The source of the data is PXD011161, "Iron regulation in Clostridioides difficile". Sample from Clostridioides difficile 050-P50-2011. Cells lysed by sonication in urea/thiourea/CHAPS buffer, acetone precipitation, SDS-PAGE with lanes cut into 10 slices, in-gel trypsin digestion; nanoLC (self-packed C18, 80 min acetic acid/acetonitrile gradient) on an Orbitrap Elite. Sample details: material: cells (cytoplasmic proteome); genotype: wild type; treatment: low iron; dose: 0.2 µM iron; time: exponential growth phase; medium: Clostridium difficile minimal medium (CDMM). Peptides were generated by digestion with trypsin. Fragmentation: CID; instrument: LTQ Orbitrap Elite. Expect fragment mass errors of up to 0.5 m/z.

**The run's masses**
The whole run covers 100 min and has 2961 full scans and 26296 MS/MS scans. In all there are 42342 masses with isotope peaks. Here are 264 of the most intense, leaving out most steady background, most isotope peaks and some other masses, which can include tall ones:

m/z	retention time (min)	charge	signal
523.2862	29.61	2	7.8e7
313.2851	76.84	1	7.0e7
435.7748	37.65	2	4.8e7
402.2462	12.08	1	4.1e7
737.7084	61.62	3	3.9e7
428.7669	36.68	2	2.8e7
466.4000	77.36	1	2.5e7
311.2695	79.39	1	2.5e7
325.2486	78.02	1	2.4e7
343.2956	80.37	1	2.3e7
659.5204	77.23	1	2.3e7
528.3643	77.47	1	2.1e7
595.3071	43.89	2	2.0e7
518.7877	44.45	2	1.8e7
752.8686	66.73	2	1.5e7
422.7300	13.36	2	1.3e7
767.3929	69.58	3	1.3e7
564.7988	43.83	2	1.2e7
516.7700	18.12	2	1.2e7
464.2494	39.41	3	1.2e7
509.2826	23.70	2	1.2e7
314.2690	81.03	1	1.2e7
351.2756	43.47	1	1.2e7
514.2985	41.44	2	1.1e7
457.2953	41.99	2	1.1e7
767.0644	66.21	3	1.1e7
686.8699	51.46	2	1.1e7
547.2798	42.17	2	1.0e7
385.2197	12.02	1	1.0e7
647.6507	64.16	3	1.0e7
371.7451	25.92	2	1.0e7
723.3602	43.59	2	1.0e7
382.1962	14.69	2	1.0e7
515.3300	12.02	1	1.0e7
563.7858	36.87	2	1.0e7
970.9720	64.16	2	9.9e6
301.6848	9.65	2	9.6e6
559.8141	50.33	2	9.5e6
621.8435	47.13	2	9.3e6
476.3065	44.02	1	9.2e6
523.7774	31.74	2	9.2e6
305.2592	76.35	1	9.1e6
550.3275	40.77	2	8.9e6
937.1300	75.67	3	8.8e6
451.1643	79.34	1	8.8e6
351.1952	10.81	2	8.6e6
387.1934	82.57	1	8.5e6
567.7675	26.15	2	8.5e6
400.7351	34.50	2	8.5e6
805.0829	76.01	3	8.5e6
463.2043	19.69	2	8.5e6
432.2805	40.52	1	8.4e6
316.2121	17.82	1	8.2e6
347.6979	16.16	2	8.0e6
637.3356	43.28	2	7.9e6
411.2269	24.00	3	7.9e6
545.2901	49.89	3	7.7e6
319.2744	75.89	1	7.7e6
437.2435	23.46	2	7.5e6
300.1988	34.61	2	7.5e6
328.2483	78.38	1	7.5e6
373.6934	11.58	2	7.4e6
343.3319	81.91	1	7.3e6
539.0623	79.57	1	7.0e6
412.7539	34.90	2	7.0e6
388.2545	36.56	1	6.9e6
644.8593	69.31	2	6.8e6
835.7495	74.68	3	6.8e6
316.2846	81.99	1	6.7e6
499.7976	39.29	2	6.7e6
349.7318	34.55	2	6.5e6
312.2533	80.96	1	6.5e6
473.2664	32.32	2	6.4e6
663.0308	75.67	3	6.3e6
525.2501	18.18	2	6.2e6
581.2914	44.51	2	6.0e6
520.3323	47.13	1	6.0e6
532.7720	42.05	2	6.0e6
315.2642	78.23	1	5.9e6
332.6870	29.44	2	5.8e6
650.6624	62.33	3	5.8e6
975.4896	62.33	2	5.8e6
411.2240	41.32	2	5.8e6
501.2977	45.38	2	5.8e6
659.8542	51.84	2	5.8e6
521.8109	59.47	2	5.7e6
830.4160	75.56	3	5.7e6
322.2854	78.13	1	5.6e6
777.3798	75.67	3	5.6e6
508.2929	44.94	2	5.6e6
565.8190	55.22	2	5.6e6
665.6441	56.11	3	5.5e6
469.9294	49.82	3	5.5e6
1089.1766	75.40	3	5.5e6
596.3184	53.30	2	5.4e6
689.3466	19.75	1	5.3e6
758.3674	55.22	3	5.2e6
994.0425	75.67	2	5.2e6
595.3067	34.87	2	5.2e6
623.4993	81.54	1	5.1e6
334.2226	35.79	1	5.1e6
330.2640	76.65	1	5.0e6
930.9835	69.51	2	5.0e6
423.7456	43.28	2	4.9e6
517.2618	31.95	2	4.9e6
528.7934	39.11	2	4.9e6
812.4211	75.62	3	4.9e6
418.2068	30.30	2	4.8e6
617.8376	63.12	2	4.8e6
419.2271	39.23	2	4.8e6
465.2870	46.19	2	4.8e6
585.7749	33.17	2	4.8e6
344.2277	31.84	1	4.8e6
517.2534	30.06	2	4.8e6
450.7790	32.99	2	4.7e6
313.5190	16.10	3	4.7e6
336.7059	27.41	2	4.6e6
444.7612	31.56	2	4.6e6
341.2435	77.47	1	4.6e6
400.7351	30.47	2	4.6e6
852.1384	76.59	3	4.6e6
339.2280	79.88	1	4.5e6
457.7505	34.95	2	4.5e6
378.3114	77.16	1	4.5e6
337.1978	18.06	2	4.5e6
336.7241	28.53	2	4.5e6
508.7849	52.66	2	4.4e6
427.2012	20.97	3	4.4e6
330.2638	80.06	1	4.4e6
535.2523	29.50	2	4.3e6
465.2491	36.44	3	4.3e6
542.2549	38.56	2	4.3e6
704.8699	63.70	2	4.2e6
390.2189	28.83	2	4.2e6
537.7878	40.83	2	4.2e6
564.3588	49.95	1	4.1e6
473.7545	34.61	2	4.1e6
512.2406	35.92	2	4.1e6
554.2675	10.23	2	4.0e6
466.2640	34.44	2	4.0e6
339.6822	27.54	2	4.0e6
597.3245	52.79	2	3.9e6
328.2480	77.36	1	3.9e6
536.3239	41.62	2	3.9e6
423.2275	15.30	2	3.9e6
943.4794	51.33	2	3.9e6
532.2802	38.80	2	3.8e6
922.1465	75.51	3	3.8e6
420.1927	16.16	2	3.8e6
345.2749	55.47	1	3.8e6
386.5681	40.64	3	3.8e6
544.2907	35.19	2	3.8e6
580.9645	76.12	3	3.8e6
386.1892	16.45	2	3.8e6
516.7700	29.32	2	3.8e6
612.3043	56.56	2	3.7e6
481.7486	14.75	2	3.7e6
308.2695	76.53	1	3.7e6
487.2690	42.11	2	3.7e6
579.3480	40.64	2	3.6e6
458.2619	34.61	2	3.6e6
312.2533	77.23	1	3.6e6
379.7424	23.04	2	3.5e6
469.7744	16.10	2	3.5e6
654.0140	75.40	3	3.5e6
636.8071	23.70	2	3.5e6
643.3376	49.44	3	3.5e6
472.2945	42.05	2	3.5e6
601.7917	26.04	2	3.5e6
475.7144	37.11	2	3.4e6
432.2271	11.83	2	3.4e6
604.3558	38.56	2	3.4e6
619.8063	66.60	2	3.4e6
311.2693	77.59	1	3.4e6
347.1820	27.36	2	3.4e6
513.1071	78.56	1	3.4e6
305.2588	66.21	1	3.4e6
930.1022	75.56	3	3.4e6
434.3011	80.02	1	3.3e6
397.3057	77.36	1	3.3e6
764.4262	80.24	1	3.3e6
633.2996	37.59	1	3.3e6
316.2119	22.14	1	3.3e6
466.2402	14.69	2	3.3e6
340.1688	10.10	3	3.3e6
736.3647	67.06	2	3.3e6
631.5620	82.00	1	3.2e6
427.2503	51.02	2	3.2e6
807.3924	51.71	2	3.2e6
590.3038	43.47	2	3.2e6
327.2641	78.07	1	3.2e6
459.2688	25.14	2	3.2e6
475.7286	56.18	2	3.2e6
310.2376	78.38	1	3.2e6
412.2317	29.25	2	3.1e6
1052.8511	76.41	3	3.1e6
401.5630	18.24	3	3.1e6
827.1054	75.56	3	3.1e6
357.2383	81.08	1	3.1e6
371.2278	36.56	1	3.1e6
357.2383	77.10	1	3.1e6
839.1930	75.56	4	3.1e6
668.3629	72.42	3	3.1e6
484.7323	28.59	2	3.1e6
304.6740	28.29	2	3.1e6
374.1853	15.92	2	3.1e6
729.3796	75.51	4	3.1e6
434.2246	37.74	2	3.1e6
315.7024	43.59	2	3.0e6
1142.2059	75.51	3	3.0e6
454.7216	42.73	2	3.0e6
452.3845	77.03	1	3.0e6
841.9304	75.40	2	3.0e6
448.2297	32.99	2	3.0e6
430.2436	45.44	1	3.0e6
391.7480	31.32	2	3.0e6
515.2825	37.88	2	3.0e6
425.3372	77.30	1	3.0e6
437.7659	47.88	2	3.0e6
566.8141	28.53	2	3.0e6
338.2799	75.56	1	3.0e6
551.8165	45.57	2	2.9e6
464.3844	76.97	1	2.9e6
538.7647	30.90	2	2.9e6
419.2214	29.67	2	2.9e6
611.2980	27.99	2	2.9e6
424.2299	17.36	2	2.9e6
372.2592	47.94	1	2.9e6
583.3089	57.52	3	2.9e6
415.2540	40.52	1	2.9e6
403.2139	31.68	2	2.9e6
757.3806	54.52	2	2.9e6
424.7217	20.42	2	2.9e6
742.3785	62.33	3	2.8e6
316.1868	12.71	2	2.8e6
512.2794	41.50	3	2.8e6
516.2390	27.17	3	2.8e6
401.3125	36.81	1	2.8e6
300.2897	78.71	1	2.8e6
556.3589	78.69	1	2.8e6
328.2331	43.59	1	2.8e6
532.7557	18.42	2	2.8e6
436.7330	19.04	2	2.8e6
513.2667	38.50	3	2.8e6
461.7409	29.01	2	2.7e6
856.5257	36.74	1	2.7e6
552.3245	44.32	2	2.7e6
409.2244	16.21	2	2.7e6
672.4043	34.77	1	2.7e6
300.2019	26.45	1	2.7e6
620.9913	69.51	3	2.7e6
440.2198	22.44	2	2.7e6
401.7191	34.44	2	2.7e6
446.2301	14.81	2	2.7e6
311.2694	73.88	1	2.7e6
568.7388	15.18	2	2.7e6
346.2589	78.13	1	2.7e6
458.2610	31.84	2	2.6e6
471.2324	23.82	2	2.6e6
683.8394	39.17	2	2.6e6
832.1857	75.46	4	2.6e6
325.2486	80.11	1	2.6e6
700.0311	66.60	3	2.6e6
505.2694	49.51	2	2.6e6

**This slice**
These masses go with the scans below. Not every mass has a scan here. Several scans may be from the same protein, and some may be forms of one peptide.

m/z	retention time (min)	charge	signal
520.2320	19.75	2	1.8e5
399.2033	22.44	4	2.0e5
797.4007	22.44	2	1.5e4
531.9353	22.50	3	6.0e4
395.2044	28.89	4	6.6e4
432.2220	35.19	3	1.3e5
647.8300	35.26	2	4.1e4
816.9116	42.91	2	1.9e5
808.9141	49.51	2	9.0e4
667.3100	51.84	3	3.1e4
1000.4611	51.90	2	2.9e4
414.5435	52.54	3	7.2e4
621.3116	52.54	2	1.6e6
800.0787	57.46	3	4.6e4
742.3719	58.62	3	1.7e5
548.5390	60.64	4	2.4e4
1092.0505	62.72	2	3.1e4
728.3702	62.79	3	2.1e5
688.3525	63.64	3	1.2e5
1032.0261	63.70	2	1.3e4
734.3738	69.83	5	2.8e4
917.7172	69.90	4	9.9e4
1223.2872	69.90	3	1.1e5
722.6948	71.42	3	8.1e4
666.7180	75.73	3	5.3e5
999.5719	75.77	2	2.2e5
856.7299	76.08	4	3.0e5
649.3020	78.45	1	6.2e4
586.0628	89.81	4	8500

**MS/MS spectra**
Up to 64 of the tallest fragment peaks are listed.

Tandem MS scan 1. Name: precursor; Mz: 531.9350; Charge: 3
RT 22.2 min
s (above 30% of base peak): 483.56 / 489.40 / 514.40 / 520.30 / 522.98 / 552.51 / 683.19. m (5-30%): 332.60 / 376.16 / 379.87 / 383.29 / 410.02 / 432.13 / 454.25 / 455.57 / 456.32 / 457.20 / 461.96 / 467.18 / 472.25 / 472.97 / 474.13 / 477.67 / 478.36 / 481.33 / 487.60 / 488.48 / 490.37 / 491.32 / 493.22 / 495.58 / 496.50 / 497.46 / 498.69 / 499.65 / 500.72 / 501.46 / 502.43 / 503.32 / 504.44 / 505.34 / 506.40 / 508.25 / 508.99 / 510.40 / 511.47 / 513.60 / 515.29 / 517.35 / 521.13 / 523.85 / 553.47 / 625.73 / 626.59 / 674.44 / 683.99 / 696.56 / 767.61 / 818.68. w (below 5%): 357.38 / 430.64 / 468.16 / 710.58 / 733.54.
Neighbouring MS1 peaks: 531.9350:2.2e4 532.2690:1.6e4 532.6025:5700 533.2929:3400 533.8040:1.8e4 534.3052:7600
Candidates, best first:
  AGTNM(+15.99)ERPGPLAAHR: 99%
Source protein: D-proline reductase proprotein prdA (prdA, Q17ZY9)
Fragment matches:
| m/z | ion |
|---|---|
| 383.29 | y3 |
| 410.02 | y8++ |
| 454.25 | y4 |
| 489.40 | y13+++ |
| 505.34 | b10-H2O++ |
| 514.40 | b10++ |
| 552.51 | y10++ |
| 625.73 | y11++ |
| 683.19 | y12++ |
| 733.54 | y13++ |

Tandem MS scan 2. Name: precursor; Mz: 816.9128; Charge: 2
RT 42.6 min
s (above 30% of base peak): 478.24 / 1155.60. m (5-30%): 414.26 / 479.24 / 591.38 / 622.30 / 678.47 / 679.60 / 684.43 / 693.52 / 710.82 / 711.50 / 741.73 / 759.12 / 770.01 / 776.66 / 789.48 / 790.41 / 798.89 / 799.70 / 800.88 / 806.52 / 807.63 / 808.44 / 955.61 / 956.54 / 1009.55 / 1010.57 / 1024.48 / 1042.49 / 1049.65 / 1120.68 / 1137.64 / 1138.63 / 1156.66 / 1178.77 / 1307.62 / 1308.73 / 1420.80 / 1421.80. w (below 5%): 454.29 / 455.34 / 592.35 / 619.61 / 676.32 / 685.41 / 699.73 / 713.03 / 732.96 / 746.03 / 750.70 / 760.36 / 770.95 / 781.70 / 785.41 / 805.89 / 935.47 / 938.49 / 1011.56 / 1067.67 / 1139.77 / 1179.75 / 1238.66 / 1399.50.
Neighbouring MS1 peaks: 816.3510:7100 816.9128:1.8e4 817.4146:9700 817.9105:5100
Candidates, best first:
  IVLEENEQSLPM(+15.99)SK: 99%
Source protein: D-proline reductase proprotein prdA (prdA, Q17ZY9)
Fragment matches:
| m/z | ion |
|---|---|
| 478.24 | y4 |
| 479.24 | y4 isotope |
| 591.38 | y5 |
| 592.35 | y5 isotope |
| 678.47 | y6 |
| 710.82 | y12++ |
| 789.48 | y7-NH3 |
| 806.52 | y7 |
| 935.47 | y8 |
| 938.49 | b8-NH3 |
| 955.61 | b8 |
| 956.54 | b8 isotope |
| 1024.48 | b9-H2O |
| 1042.49 | b9 |
| 1049.65 | y9 |
| 1137.64 | b10-H2O |
| 1155.60 | b10 |
| 1156.66 | b10 isotope |
| 1178.77 | y10 |
| 1179.75 | y10 isotope |
| 1307.62 | y11 |
| 1308.73 | y11 isotope |
| 1420.80 | y12 |
| 1421.80 | y12 isotope |

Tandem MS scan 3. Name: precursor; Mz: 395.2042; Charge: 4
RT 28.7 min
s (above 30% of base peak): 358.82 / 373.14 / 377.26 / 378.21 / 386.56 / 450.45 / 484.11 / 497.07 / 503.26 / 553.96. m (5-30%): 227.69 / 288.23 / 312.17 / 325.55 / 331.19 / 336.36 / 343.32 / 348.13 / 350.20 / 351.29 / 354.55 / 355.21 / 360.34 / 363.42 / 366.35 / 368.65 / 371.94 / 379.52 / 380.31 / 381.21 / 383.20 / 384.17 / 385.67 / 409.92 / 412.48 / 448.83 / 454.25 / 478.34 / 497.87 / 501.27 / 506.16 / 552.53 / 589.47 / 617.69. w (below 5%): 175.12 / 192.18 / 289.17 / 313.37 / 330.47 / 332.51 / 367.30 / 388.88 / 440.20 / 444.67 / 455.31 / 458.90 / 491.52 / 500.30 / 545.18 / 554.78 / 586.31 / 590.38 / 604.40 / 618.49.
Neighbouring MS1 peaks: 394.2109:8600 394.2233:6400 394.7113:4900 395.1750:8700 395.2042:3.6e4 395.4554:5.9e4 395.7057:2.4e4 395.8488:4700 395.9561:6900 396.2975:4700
Relative to scan 1, the neutral mass is about 16.00 Da lighter. The peaks in common include that scan's y3, y4 and y8++. Moved by the same mass, divided by the ion's charge: that scan's y13+++ to 484.11.
Candidates, best first:
  AGTNMERPGPLAAHR: 99%
Source protein: D-proline reductase proprotein prdA (prdA, Q17ZY9)
Fragment matches:
| m/z | ion |
|---|---|
| 175.12 | y1 |
| 312.17 | y2 |
| 368.65 | y10+++ |
| 383.20 | y3 |
| 409.92 | y8++ |
| 412.48 | y11+++ |
| 448.83 | b9-H2O++ |
| 450.45 | y12+++ |
| 454.25 | y4 |
| 455.31 | y4 isotope |
| 484.11 | y13+++ |
| 503.26 | y14+++ |
| 553.96 | b11-H2O++ |
| 589.47 | b12-H2O++ |

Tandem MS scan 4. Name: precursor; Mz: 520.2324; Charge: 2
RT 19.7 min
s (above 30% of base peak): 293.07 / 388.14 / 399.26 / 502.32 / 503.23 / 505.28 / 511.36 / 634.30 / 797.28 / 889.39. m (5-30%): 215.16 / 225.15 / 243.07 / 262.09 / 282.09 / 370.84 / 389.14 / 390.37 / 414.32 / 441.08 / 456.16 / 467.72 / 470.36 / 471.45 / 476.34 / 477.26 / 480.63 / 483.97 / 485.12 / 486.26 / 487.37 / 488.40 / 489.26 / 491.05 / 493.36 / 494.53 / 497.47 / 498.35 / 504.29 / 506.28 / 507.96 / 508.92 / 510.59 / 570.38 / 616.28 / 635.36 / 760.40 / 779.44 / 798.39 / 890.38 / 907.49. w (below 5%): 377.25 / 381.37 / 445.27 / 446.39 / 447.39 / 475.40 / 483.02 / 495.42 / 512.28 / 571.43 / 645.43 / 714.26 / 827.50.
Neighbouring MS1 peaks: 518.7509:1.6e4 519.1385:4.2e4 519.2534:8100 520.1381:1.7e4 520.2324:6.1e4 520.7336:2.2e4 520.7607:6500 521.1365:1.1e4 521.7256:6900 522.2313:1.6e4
Candidates, best first:
  EIYEKDEN: 99%
Source protein: D-proline reductase proprotein prdA (prdA, Q17ZY9)
Fragment matches:
| m/z | ion |
|---|---|
| 215.16 | a2 |
| 225.15 | b2-H2O |
| 243.07 | b2 |
| 262.09 | y2 |
| 377.25 | y3 |
| 388.14 | b3-H2O |
| 389.14 | b3-H2O isotope |
| 399.26 | y6++ |
| 505.28 | y4 |
| 506.28 | y4 isotope |
| 511.36 | prec-H2O++ |
| 616.28 | y5-H2O |
| 634.30 | y5 |
| 635.36 | y5 isotope |
| 645.43 | b5-H2O |
| 760.40 | b6-H2O |
| 797.28 | y6 |
| 798.39 | y6 isotope |
| 889.39 | b7-H2O |
| 907.49 | b7 |

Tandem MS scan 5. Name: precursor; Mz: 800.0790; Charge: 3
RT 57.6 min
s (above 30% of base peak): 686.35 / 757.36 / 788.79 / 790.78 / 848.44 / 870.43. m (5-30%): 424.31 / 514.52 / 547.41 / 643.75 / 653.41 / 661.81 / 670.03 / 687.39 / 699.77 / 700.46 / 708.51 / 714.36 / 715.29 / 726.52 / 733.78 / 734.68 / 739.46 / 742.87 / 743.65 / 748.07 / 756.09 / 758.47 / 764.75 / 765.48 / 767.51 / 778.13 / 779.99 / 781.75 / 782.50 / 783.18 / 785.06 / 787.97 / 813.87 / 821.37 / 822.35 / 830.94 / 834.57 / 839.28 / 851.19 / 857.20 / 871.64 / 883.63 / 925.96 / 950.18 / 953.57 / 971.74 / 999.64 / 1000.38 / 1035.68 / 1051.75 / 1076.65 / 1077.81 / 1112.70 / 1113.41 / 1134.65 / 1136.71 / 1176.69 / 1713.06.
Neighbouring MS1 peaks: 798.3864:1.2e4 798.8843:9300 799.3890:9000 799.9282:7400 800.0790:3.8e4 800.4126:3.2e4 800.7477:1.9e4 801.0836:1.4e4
Candidates, best first:
  SKQGIENEILSNNTLAPEDAVR: 90%
Source protein: D-proline reductase proprotein prdA (prdA, Q17ZY9)
Fragment matches:
| m/z | ion |
|---|---|
| 643.75 | y12++ |
| 686.35 | y6 |
| 687.39 | y6 isotope |
| 700.46 | y13++ |
| 714.36 | b13++ |
| 748.07 | y14-H2O++ |
| 756.09 | b14-H2O++ |
| 757.36 | y7 or b7 |
| 764.75 | b14++ |
| 848.44 | b16-H2O++ or b16-NH3++ |
| 857.20 | b16++ |
| 870.43 | y8 |
| 953.57 | y9-H2O |
| 999.64 | y18++ or b9 |
| 1112.70 | b21++ or b10 |
| 1713.06 | b16 |

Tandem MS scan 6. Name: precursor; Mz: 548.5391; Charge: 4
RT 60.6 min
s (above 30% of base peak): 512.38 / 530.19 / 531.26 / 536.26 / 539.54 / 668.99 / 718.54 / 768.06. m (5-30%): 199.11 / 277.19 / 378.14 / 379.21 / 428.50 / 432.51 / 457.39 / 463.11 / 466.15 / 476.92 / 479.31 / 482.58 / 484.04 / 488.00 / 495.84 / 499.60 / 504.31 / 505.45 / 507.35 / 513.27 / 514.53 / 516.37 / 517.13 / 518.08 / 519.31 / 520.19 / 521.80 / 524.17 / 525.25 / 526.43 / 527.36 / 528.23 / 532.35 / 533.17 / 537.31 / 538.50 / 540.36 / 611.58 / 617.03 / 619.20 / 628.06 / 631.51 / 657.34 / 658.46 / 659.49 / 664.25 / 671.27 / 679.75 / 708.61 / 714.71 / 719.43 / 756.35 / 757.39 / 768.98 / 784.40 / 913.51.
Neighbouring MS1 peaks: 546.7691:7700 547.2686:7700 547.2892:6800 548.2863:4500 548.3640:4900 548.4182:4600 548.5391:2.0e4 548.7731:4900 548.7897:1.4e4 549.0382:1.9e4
Candidates, best first:
  KVDNSLVVDEEVIEQYRR: 90%
Source protein: D-proline reductase proprotein prdA (prdA, Q17ZY9)
Fragment matches:
| m/z | ion |
|---|---|
| 428.50 | b8++ |
| 457.39 | b4 |
| 476.92 | b9-H2O++ |
| 512.38 | y12+++ |
| 611.58 | y9++ |
| 617.03 | y15+++ |
| 657.34 | b6 |
| 658.46 | b6 isotope |
| 664.25 | b12++ |
| 668.99 | y10++ |
| 718.54 | y11++ |
| 756.35 | b7 |
| 757.39 | b7 isotope |
| 768.06 | y12++ |

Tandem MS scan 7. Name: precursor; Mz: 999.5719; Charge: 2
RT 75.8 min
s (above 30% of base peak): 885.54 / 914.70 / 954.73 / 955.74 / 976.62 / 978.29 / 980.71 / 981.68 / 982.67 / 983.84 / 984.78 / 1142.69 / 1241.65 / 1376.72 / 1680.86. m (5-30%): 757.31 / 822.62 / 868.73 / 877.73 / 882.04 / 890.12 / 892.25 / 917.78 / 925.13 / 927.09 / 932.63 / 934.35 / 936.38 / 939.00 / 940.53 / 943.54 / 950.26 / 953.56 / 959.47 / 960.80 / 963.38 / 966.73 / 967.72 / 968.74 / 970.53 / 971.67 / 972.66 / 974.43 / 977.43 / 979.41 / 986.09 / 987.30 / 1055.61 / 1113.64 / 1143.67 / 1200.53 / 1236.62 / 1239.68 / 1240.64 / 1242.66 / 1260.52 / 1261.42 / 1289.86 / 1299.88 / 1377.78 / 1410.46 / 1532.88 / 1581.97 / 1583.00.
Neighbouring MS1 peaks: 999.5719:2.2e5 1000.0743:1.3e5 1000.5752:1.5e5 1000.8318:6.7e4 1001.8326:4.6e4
Candidates, best first:
  GIPVVGVSFSAVQGALVVGNK: 99%
Source protein: D-proline reductase proprotein prdA (prdA, Q17ZY9)
Fragment matches:
| m/z | ion |
|---|---|
| 757.31 | y8 |
| 885.54 | y9 |
| 914.70 | y19++ |
| 943.54 | b10 |
| 1055.61 | y11 |
| 1113.64 | b12 |
| 1142.69 | y12 |
| 1143.67 | y12 isotope |
| 1241.65 | b13 |
| 1242.66 | b13 isotope |
| 1289.86 | y13 |
| 1376.72 | y14 |
| 1377.78 | y14 isotope |
| 1532.88 | y16 |
| 1581.97 | b17 |
| 1583.00 | b17 isotope |
| 1680.86 | b18 |

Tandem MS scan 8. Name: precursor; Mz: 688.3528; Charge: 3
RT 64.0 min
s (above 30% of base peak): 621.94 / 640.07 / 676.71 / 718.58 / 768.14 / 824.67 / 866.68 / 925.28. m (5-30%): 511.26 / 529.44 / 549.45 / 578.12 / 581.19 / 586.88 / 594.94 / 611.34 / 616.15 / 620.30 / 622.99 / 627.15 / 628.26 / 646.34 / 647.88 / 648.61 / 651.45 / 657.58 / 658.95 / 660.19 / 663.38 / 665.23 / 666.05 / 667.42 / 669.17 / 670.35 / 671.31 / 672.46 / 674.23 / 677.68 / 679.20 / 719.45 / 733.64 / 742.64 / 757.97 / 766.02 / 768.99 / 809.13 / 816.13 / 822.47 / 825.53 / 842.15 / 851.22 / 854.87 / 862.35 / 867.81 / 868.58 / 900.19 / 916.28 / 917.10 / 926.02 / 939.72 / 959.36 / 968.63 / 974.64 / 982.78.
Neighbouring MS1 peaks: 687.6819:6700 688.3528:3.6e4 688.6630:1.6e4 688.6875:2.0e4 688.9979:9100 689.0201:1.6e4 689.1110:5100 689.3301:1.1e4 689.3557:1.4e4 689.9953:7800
Compared with scan 6, this peptide measures about 128.09 Da lighter. Shared peaks include scan 6's y10++, y11++ and y12++.
Candidates, best first:
  VDNSLVVDEEVIEQYRR: 99%
Source protein: D-proline reductase proprotein prdA (prdA, Q17ZY9)
Fragment matches:
| m/z | ion |
|---|---|
| 511.26 | b5-H2O |
| 611.34 | y9++ or b6-NH3 |
| 669.17 | y10++ |
| 718.58 | y11++ |
| 768.14 | y12++ |
| 824.67 | y13++ |
| 866.68 | b15++ |
| 925.28 | y15++ |
| 982.78 | y16++ |

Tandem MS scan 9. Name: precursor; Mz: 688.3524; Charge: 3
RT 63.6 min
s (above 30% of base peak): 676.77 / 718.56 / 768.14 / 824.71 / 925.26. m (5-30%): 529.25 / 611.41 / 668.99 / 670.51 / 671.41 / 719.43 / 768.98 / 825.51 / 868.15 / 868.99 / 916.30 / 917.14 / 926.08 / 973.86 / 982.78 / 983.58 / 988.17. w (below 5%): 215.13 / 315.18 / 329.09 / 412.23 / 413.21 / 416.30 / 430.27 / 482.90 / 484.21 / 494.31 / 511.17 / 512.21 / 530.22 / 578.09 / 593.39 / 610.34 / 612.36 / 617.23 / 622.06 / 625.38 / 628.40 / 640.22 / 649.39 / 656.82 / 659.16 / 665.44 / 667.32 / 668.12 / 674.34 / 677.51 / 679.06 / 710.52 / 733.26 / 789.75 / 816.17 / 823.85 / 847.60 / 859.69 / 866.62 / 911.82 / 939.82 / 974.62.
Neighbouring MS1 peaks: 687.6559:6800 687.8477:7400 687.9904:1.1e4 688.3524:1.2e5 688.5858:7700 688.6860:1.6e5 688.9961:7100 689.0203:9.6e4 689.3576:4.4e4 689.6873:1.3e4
Same precursor as scan 8 and at about the same time. Recurring here: scan 8's y10++, y11++, y12++, y13++, y15++ and y16++.
Candidates, best first:
  VDNSLVVDEEVIEQYRR: 99%
Source protein: D-proline reductase proprotein prdA (prdA, Q17ZY9)
Fragment matches:
| m/z | ion |
|---|---|
| 416.30 | b4 |
| 494.31 | y3 |
| 511.17 | b5-H2O |
| 529.25 | b5 |
| 530.22 | b5 isotope |
| 610.34 | b6-H2O |
| 628.40 | b6 |
| 656.82 | b12++ |
| 668.99 | y10++ |
| 718.56 | y11++ |
| 768.14 | y12++ |
| 824.71 | y13++ |
| 868.15 | y14++ |
| 925.26 | y15++ |
| 982.78 | y16++ |

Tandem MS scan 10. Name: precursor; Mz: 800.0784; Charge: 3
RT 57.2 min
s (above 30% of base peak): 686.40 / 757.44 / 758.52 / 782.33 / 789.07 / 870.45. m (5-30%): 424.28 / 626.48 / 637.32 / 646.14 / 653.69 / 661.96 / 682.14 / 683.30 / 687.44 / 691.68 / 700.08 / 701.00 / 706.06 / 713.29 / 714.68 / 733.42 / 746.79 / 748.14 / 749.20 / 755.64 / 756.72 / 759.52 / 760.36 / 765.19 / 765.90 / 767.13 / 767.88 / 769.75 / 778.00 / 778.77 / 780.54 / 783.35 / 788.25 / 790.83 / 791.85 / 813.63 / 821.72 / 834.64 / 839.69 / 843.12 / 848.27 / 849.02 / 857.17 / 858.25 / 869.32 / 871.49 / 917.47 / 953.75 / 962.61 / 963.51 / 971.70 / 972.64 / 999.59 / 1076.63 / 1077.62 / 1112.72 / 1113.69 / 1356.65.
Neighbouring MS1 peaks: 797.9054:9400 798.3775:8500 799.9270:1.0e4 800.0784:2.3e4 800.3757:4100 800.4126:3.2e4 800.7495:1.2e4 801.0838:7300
Same precursor as scan 5 and at about the same time. Shared peaks include that scan's b13++, b14++, b16++, y6 and y8.
Candidates, best first:
  SKQGIENEILSNNTLAPEDAVR: 90%
Source protein: D-proline reductase proprotein prdA (prdA, Q17ZY9)
Fragment matches:
| m/z | ion |
|---|---|
| 686.40 | y6 |
| 687.44 | y6 isotope |
| 714.68 | b13++ |
| 748.14 | y14-H2O++ |
| 757.44 | y7 or b7 |
| 765.19 | b14++ |
| 821.72 | y15++ or b15++ |
| 857.17 | b16++ |
| 870.45 | y8 |
| 871.49 | y8 isotope |
| 971.70 | y9 |
| 999.59 | b9 or y18++ |
| 1112.72 | b10 or b21++ |

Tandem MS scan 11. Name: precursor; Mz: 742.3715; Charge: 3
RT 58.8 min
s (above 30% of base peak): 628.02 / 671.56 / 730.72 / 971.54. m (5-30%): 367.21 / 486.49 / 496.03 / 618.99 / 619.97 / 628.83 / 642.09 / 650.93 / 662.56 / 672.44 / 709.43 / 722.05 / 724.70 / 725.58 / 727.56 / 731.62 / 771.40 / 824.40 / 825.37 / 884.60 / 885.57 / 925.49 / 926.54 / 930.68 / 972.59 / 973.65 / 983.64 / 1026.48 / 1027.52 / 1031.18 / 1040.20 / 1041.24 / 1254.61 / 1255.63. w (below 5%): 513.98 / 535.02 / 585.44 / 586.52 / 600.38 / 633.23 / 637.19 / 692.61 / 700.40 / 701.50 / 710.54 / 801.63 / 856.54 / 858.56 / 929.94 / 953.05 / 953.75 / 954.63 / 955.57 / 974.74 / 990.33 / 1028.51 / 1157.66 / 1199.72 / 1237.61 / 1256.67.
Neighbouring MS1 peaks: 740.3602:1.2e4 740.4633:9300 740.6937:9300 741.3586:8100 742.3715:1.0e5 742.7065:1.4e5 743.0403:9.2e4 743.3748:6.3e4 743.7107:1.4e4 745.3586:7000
Candidates, best first:
  LKETLDALSPMTTDNVEGYK: 99%
Source protein: D-proline reductase proprotein prdA (prdA, Q17ZY9)
Fragment matches:
| m/z | ion |
|---|---|
| 367.21 | y3 |
| 535.02 | b10++ |
| 585.44 | b5 |
| 600.38 | b11++ |
| 618.99 | y11-H2O++ |
| 628.02 | y11++ |
| 650.93 | b12++ |
| 662.56 | y12-H2O++ |
| 671.56 | y12++ |
| 700.40 | b6 |
| 701.50 | b13++ |
| 709.43 | y6 |
| 710.54 | y6 isotope |
| 771.40 | b7 |
| 824.40 | y7 |
| 825.37 | y7 isotope |
| 884.60 | b8 |
| 885.57 | b8 isotope |
| 925.49 | y8 |
| 926.54 | y8 isotope |
| 929.94 | b17++ |
| 971.54 | b9 |
| 972.59 | b9 isotope |
| 1026.48 | y9 |
| 1027.52 | y9 isotope |
| 1040.20 | b19++ |
| 1157.66 | y10 |
| 1199.72 | b11 |
| 1237.61 | y11-NH3 |
| 1254.61 | y11 |
| 1255.63 | y11 isotope |

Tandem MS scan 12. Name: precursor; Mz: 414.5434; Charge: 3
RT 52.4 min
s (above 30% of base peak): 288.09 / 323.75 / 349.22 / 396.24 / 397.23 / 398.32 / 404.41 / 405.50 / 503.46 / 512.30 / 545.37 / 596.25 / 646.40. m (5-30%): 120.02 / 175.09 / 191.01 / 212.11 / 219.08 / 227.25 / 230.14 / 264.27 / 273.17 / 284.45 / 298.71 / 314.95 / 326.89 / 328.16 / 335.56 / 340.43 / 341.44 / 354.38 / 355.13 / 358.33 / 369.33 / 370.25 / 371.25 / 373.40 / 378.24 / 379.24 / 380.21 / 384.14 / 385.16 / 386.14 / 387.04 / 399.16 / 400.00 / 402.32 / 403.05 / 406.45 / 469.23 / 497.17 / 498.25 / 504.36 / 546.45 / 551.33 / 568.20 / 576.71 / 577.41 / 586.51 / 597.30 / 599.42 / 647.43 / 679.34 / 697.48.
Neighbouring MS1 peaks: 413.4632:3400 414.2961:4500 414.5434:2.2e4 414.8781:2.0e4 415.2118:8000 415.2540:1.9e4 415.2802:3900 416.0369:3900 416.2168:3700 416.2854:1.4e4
Candidates, best first:
  AFDYVTQEIR: 99%
Source protein: D-proline reductase proprotein prdA (prdA, Q17ZY9)
Fragment matches:
| m/z | ion |
|---|---|
| 120.02 | immonium F |
| 175.09 | y1 |
| 219.08 | b2 |
| 288.09 | y2 |
| 298.71 | b5++ |
| 323.75 | y5++ |
| 349.22 | b6++ |
| 373.40 | y6++ |
| 404.41 | b7-H2O++ |
| 497.17 | b4 |
| 512.30 | y8++ |
| 545.37 | y4 |
| 546.45 | y4 isotope |
| 596.25 | b5 |
| 597.30 | b5 isotope |
| 646.40 | y5 |
| 647.43 | y5 isotope |

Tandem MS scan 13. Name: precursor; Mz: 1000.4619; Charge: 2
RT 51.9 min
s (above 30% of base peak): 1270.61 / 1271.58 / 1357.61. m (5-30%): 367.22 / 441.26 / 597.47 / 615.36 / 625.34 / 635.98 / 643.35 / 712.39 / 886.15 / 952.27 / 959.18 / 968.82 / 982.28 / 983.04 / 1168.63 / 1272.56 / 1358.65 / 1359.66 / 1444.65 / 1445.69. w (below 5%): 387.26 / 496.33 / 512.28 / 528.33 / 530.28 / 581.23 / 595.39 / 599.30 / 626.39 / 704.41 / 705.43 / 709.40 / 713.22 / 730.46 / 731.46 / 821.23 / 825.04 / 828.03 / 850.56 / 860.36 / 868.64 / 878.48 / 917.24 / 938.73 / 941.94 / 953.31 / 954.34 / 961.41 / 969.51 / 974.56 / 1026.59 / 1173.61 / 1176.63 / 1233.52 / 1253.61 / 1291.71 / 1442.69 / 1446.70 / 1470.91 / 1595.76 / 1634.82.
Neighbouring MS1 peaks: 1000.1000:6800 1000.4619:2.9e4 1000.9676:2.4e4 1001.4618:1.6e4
Compared with scan 11, this peptide measures about 225.18 Da lighter. Shared peaks include that scan's y3, y6 and y9. Shifted by that mass: scan 11's b11 to 974.56 (b9 here).
Candidates, best first:
  ETLDALSPM(+15.99)TTDNVEGYK: 99%
Source protein: D-proline reductase proprotein prdA (prdA, Q17ZY9)
Fragment matches:
| m/z | ion |
|---|---|
| 367.22 | y3 |
| 441.26 | b4-H2O |
| 496.33 | y4 |
| 512.28 | b5-H2O |
| 530.28 | b5 |
| 595.39 | y5 |
| 615.36 | a6 |
| 625.34 | b6-H2O |
| 626.39 | b6-H2O isotope |
| 635.98 | y11++ |
| 643.35 | b6 |
| 709.40 | y6 |
| 712.39 | b7-H2O |
| 713.22 | b7-H2O isotope |
| 730.46 | b7 |
| 974.56 | b9 |
| 1026.59 | y9 |
| 1173.61 | y10 |
| 1176.63 | b11 |
| 1253.61 | y11-NH3 |
| 1270.61 | y11 |
| 1271.58 | y11 isotope |
| 1291.71 | b12 |
| 1357.61 | y12 |
| 1358.65 | y12 isotope |

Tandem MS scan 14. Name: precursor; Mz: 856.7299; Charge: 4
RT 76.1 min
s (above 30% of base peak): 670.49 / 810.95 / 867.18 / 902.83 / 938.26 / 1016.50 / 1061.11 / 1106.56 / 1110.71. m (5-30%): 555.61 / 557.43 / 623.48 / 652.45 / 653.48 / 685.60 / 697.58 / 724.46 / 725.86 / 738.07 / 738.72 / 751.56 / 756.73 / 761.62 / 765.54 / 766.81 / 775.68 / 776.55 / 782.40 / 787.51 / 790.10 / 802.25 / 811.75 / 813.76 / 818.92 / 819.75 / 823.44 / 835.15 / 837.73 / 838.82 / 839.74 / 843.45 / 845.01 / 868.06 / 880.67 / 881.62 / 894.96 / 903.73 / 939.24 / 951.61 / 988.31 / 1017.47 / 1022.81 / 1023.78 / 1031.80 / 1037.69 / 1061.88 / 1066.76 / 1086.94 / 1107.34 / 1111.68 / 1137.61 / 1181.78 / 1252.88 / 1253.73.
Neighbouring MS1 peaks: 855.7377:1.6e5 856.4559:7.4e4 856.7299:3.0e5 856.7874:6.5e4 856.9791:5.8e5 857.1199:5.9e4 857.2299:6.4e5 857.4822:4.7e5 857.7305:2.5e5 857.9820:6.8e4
Candidates, best first:
  NISLEIPLSVAGQAGVAAPVANVAAPVASAAAEVAPK: 90%
Source protein: D-proline reductase proprotein prdA (prdA, Q17ZY9)
Fragment matches:
| m/z | ion |
|---|---|
| 557.43 | b5 |
| 652.45 | b6-H2O |
| 670.49 | b6 |
| 685.60 | y7 |
| 697.58 | b14++ |
| 756.73 | y8 |
| 818.92 | y18++ |
| 843.45 | y9 |
| 867.18 | y19++ |
| 880.67 | b8 |
| 902.83 | y20++ |
| 938.26 | y21++ |
| 1016.50 | y23++ |
| 1066.76 | b10 |
| 1086.94 | b23++ |
| 1110.71 | y12 |
| 1111.68 | y12 isotope |
| 1137.61 | b11 |
| 1181.78 | y13 |
| 1252.88 | y14 |
| 1253.73 | y14 isotope |

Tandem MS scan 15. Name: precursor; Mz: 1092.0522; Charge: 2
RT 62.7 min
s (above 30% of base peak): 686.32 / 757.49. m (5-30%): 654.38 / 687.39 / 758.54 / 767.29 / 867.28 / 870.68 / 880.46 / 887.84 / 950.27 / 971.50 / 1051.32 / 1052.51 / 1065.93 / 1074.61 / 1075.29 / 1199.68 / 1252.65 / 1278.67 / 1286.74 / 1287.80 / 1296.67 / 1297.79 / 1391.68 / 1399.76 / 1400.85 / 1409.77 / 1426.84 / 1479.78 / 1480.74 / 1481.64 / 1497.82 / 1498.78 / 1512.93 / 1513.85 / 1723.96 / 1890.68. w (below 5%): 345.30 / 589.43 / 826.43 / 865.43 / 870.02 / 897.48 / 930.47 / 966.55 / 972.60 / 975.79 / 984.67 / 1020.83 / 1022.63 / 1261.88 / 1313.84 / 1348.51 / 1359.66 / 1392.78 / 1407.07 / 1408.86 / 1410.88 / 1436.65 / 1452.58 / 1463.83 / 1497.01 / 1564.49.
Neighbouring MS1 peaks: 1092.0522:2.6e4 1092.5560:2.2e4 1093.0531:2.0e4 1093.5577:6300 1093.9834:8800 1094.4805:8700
Relative to scan 10, the neutral mass is about 215.12 Da lighter. Recurring here: that scan's y6, y8 and y9.
Candidates, best first:
  QGIENEILSNNTLAPEDAVR: 99%
Source protein: D-proline reductase proprotein prdA (prdA, Q17ZY9)
Fragment matches:
| m/z | ion |
|---|---|
| 345.30 | y3 |
| 589.43 | y5 |
| 654.38 | b6-NH3 |
| 686.32 | y6 |
| 687.39 | y6 isotope |
| 757.49 | y7 |
| 758.54 | y7 isotope |
| 870.68 | y8 |
| 880.46 | b8-NH3 |
| 897.48 | b8 |
| 966.55 | b9-H2O |
| 971.50 | y9 |
| 984.67 | b9 |
| 1199.68 | y11 |
| 1286.74 | y12 |
| 1287.80 | y12 isotope |
| 1296.67 | b12-NH3 |
| 1297.79 | b12-NH3 isotope |
| 1313.84 | b12 |
| 1399.76 | y13 |
| 1400.85 | y13 isotope |
| 1408.86 | b13-H2O |
| 1409.77 | b13-NH3 |
| 1410.88 | b13-NH3 isotope |
| 1426.84 | b13 |
| 1479.78 | b14-H2O |
| 1480.74 | b14-NH3 |
| 1481.64 | b14-NH3 isotope |
| 1497.82 | b14 |
| 1498.78 | b14 isotope |
| 1512.93 | y14 |
| 1513.85 | y14 isotope |
| 1723.96 | b16 |

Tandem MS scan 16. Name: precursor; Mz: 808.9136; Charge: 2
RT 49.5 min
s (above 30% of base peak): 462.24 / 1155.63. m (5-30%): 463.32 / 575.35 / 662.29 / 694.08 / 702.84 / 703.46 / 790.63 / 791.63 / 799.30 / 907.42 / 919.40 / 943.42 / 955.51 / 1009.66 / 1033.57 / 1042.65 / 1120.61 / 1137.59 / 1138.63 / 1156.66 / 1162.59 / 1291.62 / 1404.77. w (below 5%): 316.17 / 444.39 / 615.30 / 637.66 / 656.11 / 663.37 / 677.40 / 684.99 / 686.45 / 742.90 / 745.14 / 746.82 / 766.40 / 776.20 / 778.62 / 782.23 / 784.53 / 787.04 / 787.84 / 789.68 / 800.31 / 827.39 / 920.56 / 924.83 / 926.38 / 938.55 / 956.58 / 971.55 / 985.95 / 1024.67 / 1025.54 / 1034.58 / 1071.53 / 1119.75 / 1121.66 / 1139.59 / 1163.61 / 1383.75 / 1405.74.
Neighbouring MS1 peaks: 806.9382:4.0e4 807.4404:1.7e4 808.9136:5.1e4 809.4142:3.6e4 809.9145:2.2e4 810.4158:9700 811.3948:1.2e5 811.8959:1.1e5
Compared with scan 2, this peptide measures about 16.00 Da lighter. The peaks in common include scan 2's b8, b9 and b10. Shifted by that mass: that scan's y4 to 462.24, y5 to 575.35, y6 to 662.29, y7 to 790.63, y8 to 919.40.
Candidates, best first:
  IVLEENEQSLPMSK: 99%
Source protein: D-proline reductase proprotein prdA (prdA, Q17ZY9)
Fragment matches:
| m/z | ion |
|---|---|
| 462.24 | y4 |
| 463.32 | y4 isotope |
| 575.35 | y5 |
| 662.29 | y6 |
| 663.37 | y6 isotope |
| 702.84 | y12++ |
| 790.63 | y7 |
| 827.39 | b7 |
| 919.40 | y8 |
| 920.56 | y8 isotope |
| 938.55 | b8-NH3 |
| 955.51 | b8 |
| 956.58 | b8 isotope |
| 1024.67 | b9-H2O |
| 1025.54 | b9-NH3 |
| 1033.57 | y9 |
| 1034.58 | y9 isotope |
| 1042.65 | b9 |
| 1137.59 | b10-H2O |
| 1155.63 | b10 |
| 1156.66 | b10 isotope |
| 1162.59 | y10 |
| 1163.61 | y10 isotope |
| 1291.62 | y11 |
| 1383.75 | b12 |
| 1404.77 | y12 |
| 1405.74 | y12 isotope |

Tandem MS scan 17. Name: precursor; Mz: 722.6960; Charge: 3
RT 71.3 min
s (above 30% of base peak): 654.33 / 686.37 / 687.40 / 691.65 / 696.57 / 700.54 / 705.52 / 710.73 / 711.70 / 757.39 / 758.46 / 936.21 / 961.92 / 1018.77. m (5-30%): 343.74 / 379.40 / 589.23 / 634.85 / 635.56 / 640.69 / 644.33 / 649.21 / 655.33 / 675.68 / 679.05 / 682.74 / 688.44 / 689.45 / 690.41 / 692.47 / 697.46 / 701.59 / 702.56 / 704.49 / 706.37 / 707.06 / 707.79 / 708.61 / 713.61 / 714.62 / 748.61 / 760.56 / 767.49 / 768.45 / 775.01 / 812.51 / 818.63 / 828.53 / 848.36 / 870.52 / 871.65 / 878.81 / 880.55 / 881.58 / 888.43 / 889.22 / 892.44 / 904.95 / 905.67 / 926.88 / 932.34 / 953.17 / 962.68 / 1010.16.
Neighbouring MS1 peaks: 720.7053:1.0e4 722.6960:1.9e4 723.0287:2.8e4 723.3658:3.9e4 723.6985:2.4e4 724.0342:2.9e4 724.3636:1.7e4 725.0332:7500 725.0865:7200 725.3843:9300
Against scan 15, the neutral mass is about 17.02 Da lighter. The peaks in common include scan 15's y6, y7 and y8. Shifted by that mass: scan 15's b8 to 880.55.
Candidates, best first:
  (-17.03)-QGIENEILSNNTLAPEDAVR: 90%
Source protein: D-proline reductase proprotein prdA (prdA, Q17ZY9)
Fragment matches:
| m/z | ion |
|---|---|
| 343.74 | y6++ |
| 379.40 | y7++ |
| 589.23 | y5 or b11-H2O++ |
| 654.33 | b6 |
| 655.33 | b6 isotope |
| 686.37 | y6 |
| 687.40 | y6 isotope |
| 696.57 | b13-H2O++ |
| 700.54 | y13++ |
| 705.52 | b13++ |
| 757.39 | y7 |
| 758.46 | y7 isotope |
| 767.49 | b7 |
| 870.52 | y8 |
| 880.55 | b8 |
| 881.58 | b8 isotope |

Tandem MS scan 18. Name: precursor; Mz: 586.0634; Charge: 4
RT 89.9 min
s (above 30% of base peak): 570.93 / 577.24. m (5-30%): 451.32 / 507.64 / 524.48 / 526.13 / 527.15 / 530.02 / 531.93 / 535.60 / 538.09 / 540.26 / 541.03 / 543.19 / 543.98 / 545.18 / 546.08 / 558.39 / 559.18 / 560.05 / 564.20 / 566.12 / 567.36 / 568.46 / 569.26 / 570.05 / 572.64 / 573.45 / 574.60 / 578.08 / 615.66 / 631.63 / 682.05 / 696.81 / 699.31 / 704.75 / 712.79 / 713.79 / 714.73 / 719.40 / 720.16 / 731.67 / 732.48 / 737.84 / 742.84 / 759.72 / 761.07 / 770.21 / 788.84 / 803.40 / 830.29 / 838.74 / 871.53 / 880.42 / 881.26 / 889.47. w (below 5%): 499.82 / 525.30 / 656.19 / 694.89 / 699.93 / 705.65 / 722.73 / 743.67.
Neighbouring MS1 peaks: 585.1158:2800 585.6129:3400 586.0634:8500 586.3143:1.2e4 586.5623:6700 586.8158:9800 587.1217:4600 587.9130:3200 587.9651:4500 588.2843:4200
Candidates, best first:
  IDKVEFADETKIEGTTLYIR: 99%
Source protein: D-proline reductase proprotein prdA (prdA, Q17ZY9)
Fragment matches:
| m/z | ion |
|---|---|
| 451.32 | y3 |
| 526.13 | b14+++ |
| 564.20 | y4 |
| 732.48 | b6 |
| 770.21 | y13++ |
| 788.84 | b14++ |
| 803.40 | b7 |
| 880.42 | b16-H2O++ |

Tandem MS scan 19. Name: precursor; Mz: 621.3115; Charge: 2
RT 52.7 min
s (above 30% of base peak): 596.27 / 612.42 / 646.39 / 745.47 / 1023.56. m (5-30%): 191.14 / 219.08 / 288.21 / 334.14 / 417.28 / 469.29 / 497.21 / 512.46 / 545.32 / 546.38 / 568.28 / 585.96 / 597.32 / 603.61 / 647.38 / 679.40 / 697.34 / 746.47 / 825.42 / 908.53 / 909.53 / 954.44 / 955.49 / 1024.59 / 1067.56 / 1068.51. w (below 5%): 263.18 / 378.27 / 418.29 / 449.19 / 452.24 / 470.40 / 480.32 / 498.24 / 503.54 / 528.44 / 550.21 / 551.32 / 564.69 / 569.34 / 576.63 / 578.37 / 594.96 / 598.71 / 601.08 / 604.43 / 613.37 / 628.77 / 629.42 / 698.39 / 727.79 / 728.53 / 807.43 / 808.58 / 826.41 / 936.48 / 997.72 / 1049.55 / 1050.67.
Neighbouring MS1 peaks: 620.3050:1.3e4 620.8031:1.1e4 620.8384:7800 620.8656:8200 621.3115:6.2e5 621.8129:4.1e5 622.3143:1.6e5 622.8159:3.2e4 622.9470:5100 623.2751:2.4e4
Same neutral mass as scan 12, in a different charge state and at about the same time. The peaks in common include that scan's b2, b4, b5, y2, y4, y5 and y8++.
Candidates, best first:
  AFDYVTQEIR: 99%
Source protein: D-proline reductase proprotein prdA (prdA, Q17ZY9)
Fragment matches:
| m/z | ion |
|---|---|
| 191.14 | a2 |
| 219.08 | b2 |
| 288.21 | y2 |
| 334.14 | b3 |
| 417.28 | y3 |
| 418.29 | y3 isotope |
| 469.29 | a4 |
| 497.21 | b4 |
| 498.24 | b4 isotope |
| 512.46 | y8++ |
| 545.32 | y4 |
| 546.38 | y4 isotope |
| 568.28 | a5 |
| 578.37 | b5-H2O |
| 585.96 | y9++ |
| 596.27 | b5 |
| 597.32 | b5 isotope |
| 612.42 | prec-H2O++ |
| 629.42 | y5-NH3 |
| 646.39 | y5 |
| 647.38 | y5 isotope |
| 679.40 | b6-H2O |
| 697.34 | b6 |
| 698.39 | b6 isotope |
| 745.47 | y6 |
| 746.47 | y6 isotope |
| 807.43 | b7-H2O |
| 825.42 | b7 |
| 826.41 | b7 isotope |
| 908.53 | y7 |
| 909.53 | y7 isotope |
| 936.48 | b8-H2O |
| 954.44 | b8 |
| 955.49 | b8 isotope |
| 1023.56 | y8 |
| 1024.59 | y8 isotope |
| 1049.55 | b9-H2O |
| 1067.56 | b9 |
| 1068.51 | b9 isotope |

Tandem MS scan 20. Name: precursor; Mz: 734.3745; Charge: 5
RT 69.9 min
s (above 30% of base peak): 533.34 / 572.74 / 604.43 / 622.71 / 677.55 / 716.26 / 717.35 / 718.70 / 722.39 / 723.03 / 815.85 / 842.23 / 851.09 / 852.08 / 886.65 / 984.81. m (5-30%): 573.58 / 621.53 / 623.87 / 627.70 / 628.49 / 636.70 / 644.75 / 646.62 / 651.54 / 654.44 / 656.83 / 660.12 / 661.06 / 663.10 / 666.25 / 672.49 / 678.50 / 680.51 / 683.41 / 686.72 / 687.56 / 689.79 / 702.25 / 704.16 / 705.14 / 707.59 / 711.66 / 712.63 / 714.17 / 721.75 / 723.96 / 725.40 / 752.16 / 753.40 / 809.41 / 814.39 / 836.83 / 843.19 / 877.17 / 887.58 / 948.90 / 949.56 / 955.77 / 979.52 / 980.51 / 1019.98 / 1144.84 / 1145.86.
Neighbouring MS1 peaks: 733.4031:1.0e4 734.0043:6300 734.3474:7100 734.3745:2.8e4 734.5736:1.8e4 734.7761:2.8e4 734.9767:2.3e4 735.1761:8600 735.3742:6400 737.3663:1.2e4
Candidates, best first:
  AGEAKEEVVEETVEEAAPVSEAAVVPVSTGVAGETVK: 90%
Source protein: D-proline reductase proprotein prdA (prdA, Q17ZY9)
Fragment matches:
| m/z | ion |
|---|---|
| 533.34 | y5 |
| 604.43 | y6 |
| 622.71 | y13++ |
| 814.39 | b8 |
| 815.85 | b15++ |
| 851.09 | y18++ or b16++ |
| 886.65 | b17++ |
| 984.81 | y21++ or b19++ |
| 1144.84 | y12 |
| 1145.86 | y12 isotope |

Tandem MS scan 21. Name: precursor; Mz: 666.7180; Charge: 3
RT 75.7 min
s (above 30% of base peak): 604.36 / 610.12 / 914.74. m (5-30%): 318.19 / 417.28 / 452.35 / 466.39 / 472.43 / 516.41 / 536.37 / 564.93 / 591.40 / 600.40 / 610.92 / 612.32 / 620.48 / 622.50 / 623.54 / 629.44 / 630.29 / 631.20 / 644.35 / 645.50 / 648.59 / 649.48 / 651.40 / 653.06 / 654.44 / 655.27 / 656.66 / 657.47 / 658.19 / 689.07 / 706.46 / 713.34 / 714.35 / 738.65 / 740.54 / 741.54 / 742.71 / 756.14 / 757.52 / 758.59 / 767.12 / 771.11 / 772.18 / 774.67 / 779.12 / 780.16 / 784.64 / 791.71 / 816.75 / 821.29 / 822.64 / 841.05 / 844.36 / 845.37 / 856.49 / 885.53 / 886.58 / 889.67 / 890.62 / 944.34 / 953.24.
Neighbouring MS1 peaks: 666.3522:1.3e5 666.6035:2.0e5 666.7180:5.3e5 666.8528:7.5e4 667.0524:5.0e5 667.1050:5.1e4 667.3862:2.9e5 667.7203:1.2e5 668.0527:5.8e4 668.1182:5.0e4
Same neutral mass as scan 7, at another charge and at about the same time. Recurring here: that scan's y8, y9 and y19++.
Candidates, best first:
  GIPVVGVSFSAVQGALVVGNK: 99%
Source protein: D-proline reductase proprotein prdA (prdA, Q17ZY9)
Fragment matches:
| m/z | ion |
|---|---|
| 318.19 | y3 |
| 417.28 | y4 |
| 466.39 | b5 |
| 472.43 | b10++ |
| 516.41 | y5 |
| 604.36 | b7-H2O |
| 622.50 | b7 |
| 623.54 | b7 isotope |
| 629.44 | y6 |
| 645.50 | y13++ |
| 689.07 | y14++ |
| 738.65 | y15++ |
| 740.54 | y8-NH3 |
| 757.52 | y8 |
| 758.59 | y8 isotope |
| 767.12 | y16++ |
| 791.71 | b17++ |
| 816.75 | y17++ |
| 841.05 | b18++ |
| 856.49 | b9 |
| 885.53 | y9 |
| 886.58 | y9 isotope |
| 914.74 | y19++ |

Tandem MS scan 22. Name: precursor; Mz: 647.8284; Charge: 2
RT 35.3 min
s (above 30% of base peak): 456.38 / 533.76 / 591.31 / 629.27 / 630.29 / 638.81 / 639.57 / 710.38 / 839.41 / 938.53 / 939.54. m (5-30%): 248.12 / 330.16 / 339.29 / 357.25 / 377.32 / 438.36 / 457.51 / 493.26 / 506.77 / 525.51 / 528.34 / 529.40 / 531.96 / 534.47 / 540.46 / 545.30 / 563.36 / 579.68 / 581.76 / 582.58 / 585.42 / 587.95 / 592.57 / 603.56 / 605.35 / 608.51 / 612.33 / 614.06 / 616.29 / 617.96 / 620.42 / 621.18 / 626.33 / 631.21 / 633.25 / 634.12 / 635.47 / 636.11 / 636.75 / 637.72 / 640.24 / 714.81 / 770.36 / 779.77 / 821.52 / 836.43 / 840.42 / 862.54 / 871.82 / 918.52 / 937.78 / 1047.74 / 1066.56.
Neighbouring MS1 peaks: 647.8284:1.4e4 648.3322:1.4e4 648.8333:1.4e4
Candidates, best first:
  IDKVEFADETK: 99%
Source protein: D-proline reductase proprotein prdA (prdA, Q17ZY9)
Fragment matches:
| m/z | ion |
|---|---|
| 248.12 | y2 |
| 339.29 | b3-H2O |
| 357.25 | b3 |
| 377.32 | y3 |
| 438.36 | b4-H2O |
| 456.38 | b4 |
| 533.76 | y9++ |
| 545.30 | y5-H2O |
| 563.36 | y5 |
| 585.42 | b5 |
| 591.31 | y10++ |
| 638.81 | prec-H2O++ |
| 710.38 | y6 |
| 839.41 | y7 |
| 840.42 | y7 isotope |
| 918.52 | b8 |
| 938.53 | y8 |
| 939.54 | y8 isotope |
| 1066.56 | y9 |

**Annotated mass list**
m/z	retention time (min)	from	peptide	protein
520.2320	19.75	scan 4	EIYEKDEN	prdA
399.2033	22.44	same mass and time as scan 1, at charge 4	AGTNM(+15.99)ERPGPLAAHR	prdA
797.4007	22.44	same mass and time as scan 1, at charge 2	AGTNM(+15.99)ERPGPLAAHR	prdA
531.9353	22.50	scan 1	AGTNM(+15.99)ERPGPLAAHR	prdA
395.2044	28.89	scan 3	AGTNMERPGPLAAHR	prdA
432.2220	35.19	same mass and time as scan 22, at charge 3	IDKVEFADETK	prdA
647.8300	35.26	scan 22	IDKVEFADETK	prdA
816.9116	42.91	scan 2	IVLEENEQSLPM(+15.99)SK	prdA
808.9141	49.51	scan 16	IVLEENEQSLPMSK	prdA
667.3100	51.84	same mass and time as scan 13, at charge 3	ETLDALSPM(+15.99)TTDNVEGYK	prdA
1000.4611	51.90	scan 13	ETLDALSPM(+15.99)TTDNVEGYK	prdA
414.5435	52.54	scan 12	AFDYVTQEIR	prdA
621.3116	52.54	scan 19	AFDYVTQEIR	prdA
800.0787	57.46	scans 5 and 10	SKQGIENEILSNNTLAPEDAVR	prdA
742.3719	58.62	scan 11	LKETLDALSPMTTDNVEGYK	prdA
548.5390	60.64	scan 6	KVDNSLVVDEEVIEQYRR	prdA
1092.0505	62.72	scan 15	QGIENEILSNNTLAPEDAVR	prdA
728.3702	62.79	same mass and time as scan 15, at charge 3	QGIENEILSNNTLAPEDAVR	prdA
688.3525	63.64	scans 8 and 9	VDNSLVVDEEVIEQYRR	prdA
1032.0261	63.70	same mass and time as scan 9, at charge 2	VDNSLVVDEEVIEQYRR	prdA
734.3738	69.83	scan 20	AGEAKEEVVEETVEEAAPVSEAAVVPVSTGVAGETVK	prdA
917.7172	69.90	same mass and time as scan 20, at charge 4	AGEAKEEVVEETVEEAAPVSEAAVVPVSTGVAGETVK	prdA
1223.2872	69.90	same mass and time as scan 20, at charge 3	AGEAKEEVVEETVEEAAPVSEAAVVPVSTGVAGETVK	prdA
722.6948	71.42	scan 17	(-17.03)-QGIENEILSNNTLAPEDAVR	prdA
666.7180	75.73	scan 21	GIPVVGVSFSAVQGALVVGNK	prdA
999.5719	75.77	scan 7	GIPVVGVSFSAVQGALVVGNK	prdA
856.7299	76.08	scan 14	NISLEIPLSVAGQAGVAAPVANVAAPVASAAAEVAPK	prdA
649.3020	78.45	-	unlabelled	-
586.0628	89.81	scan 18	IDKVEFADETKIEGTTLYIR	prdA

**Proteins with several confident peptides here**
- Scans 1, 2, 3, 4, 5, 6, 7, 8, 9, 10, 11, 12, 13, 14, 15, 16, 17, 18, 19, 20, 21 and 22: 15 peptides of D-proline reductase proprotein prdA (prdA, Q17ZY9). These scans cover residues 65-121, 129-165, 182-201, 313-337, 342-359, 509-529, 540-561, 602-615 and 619-626 of its 626 residues.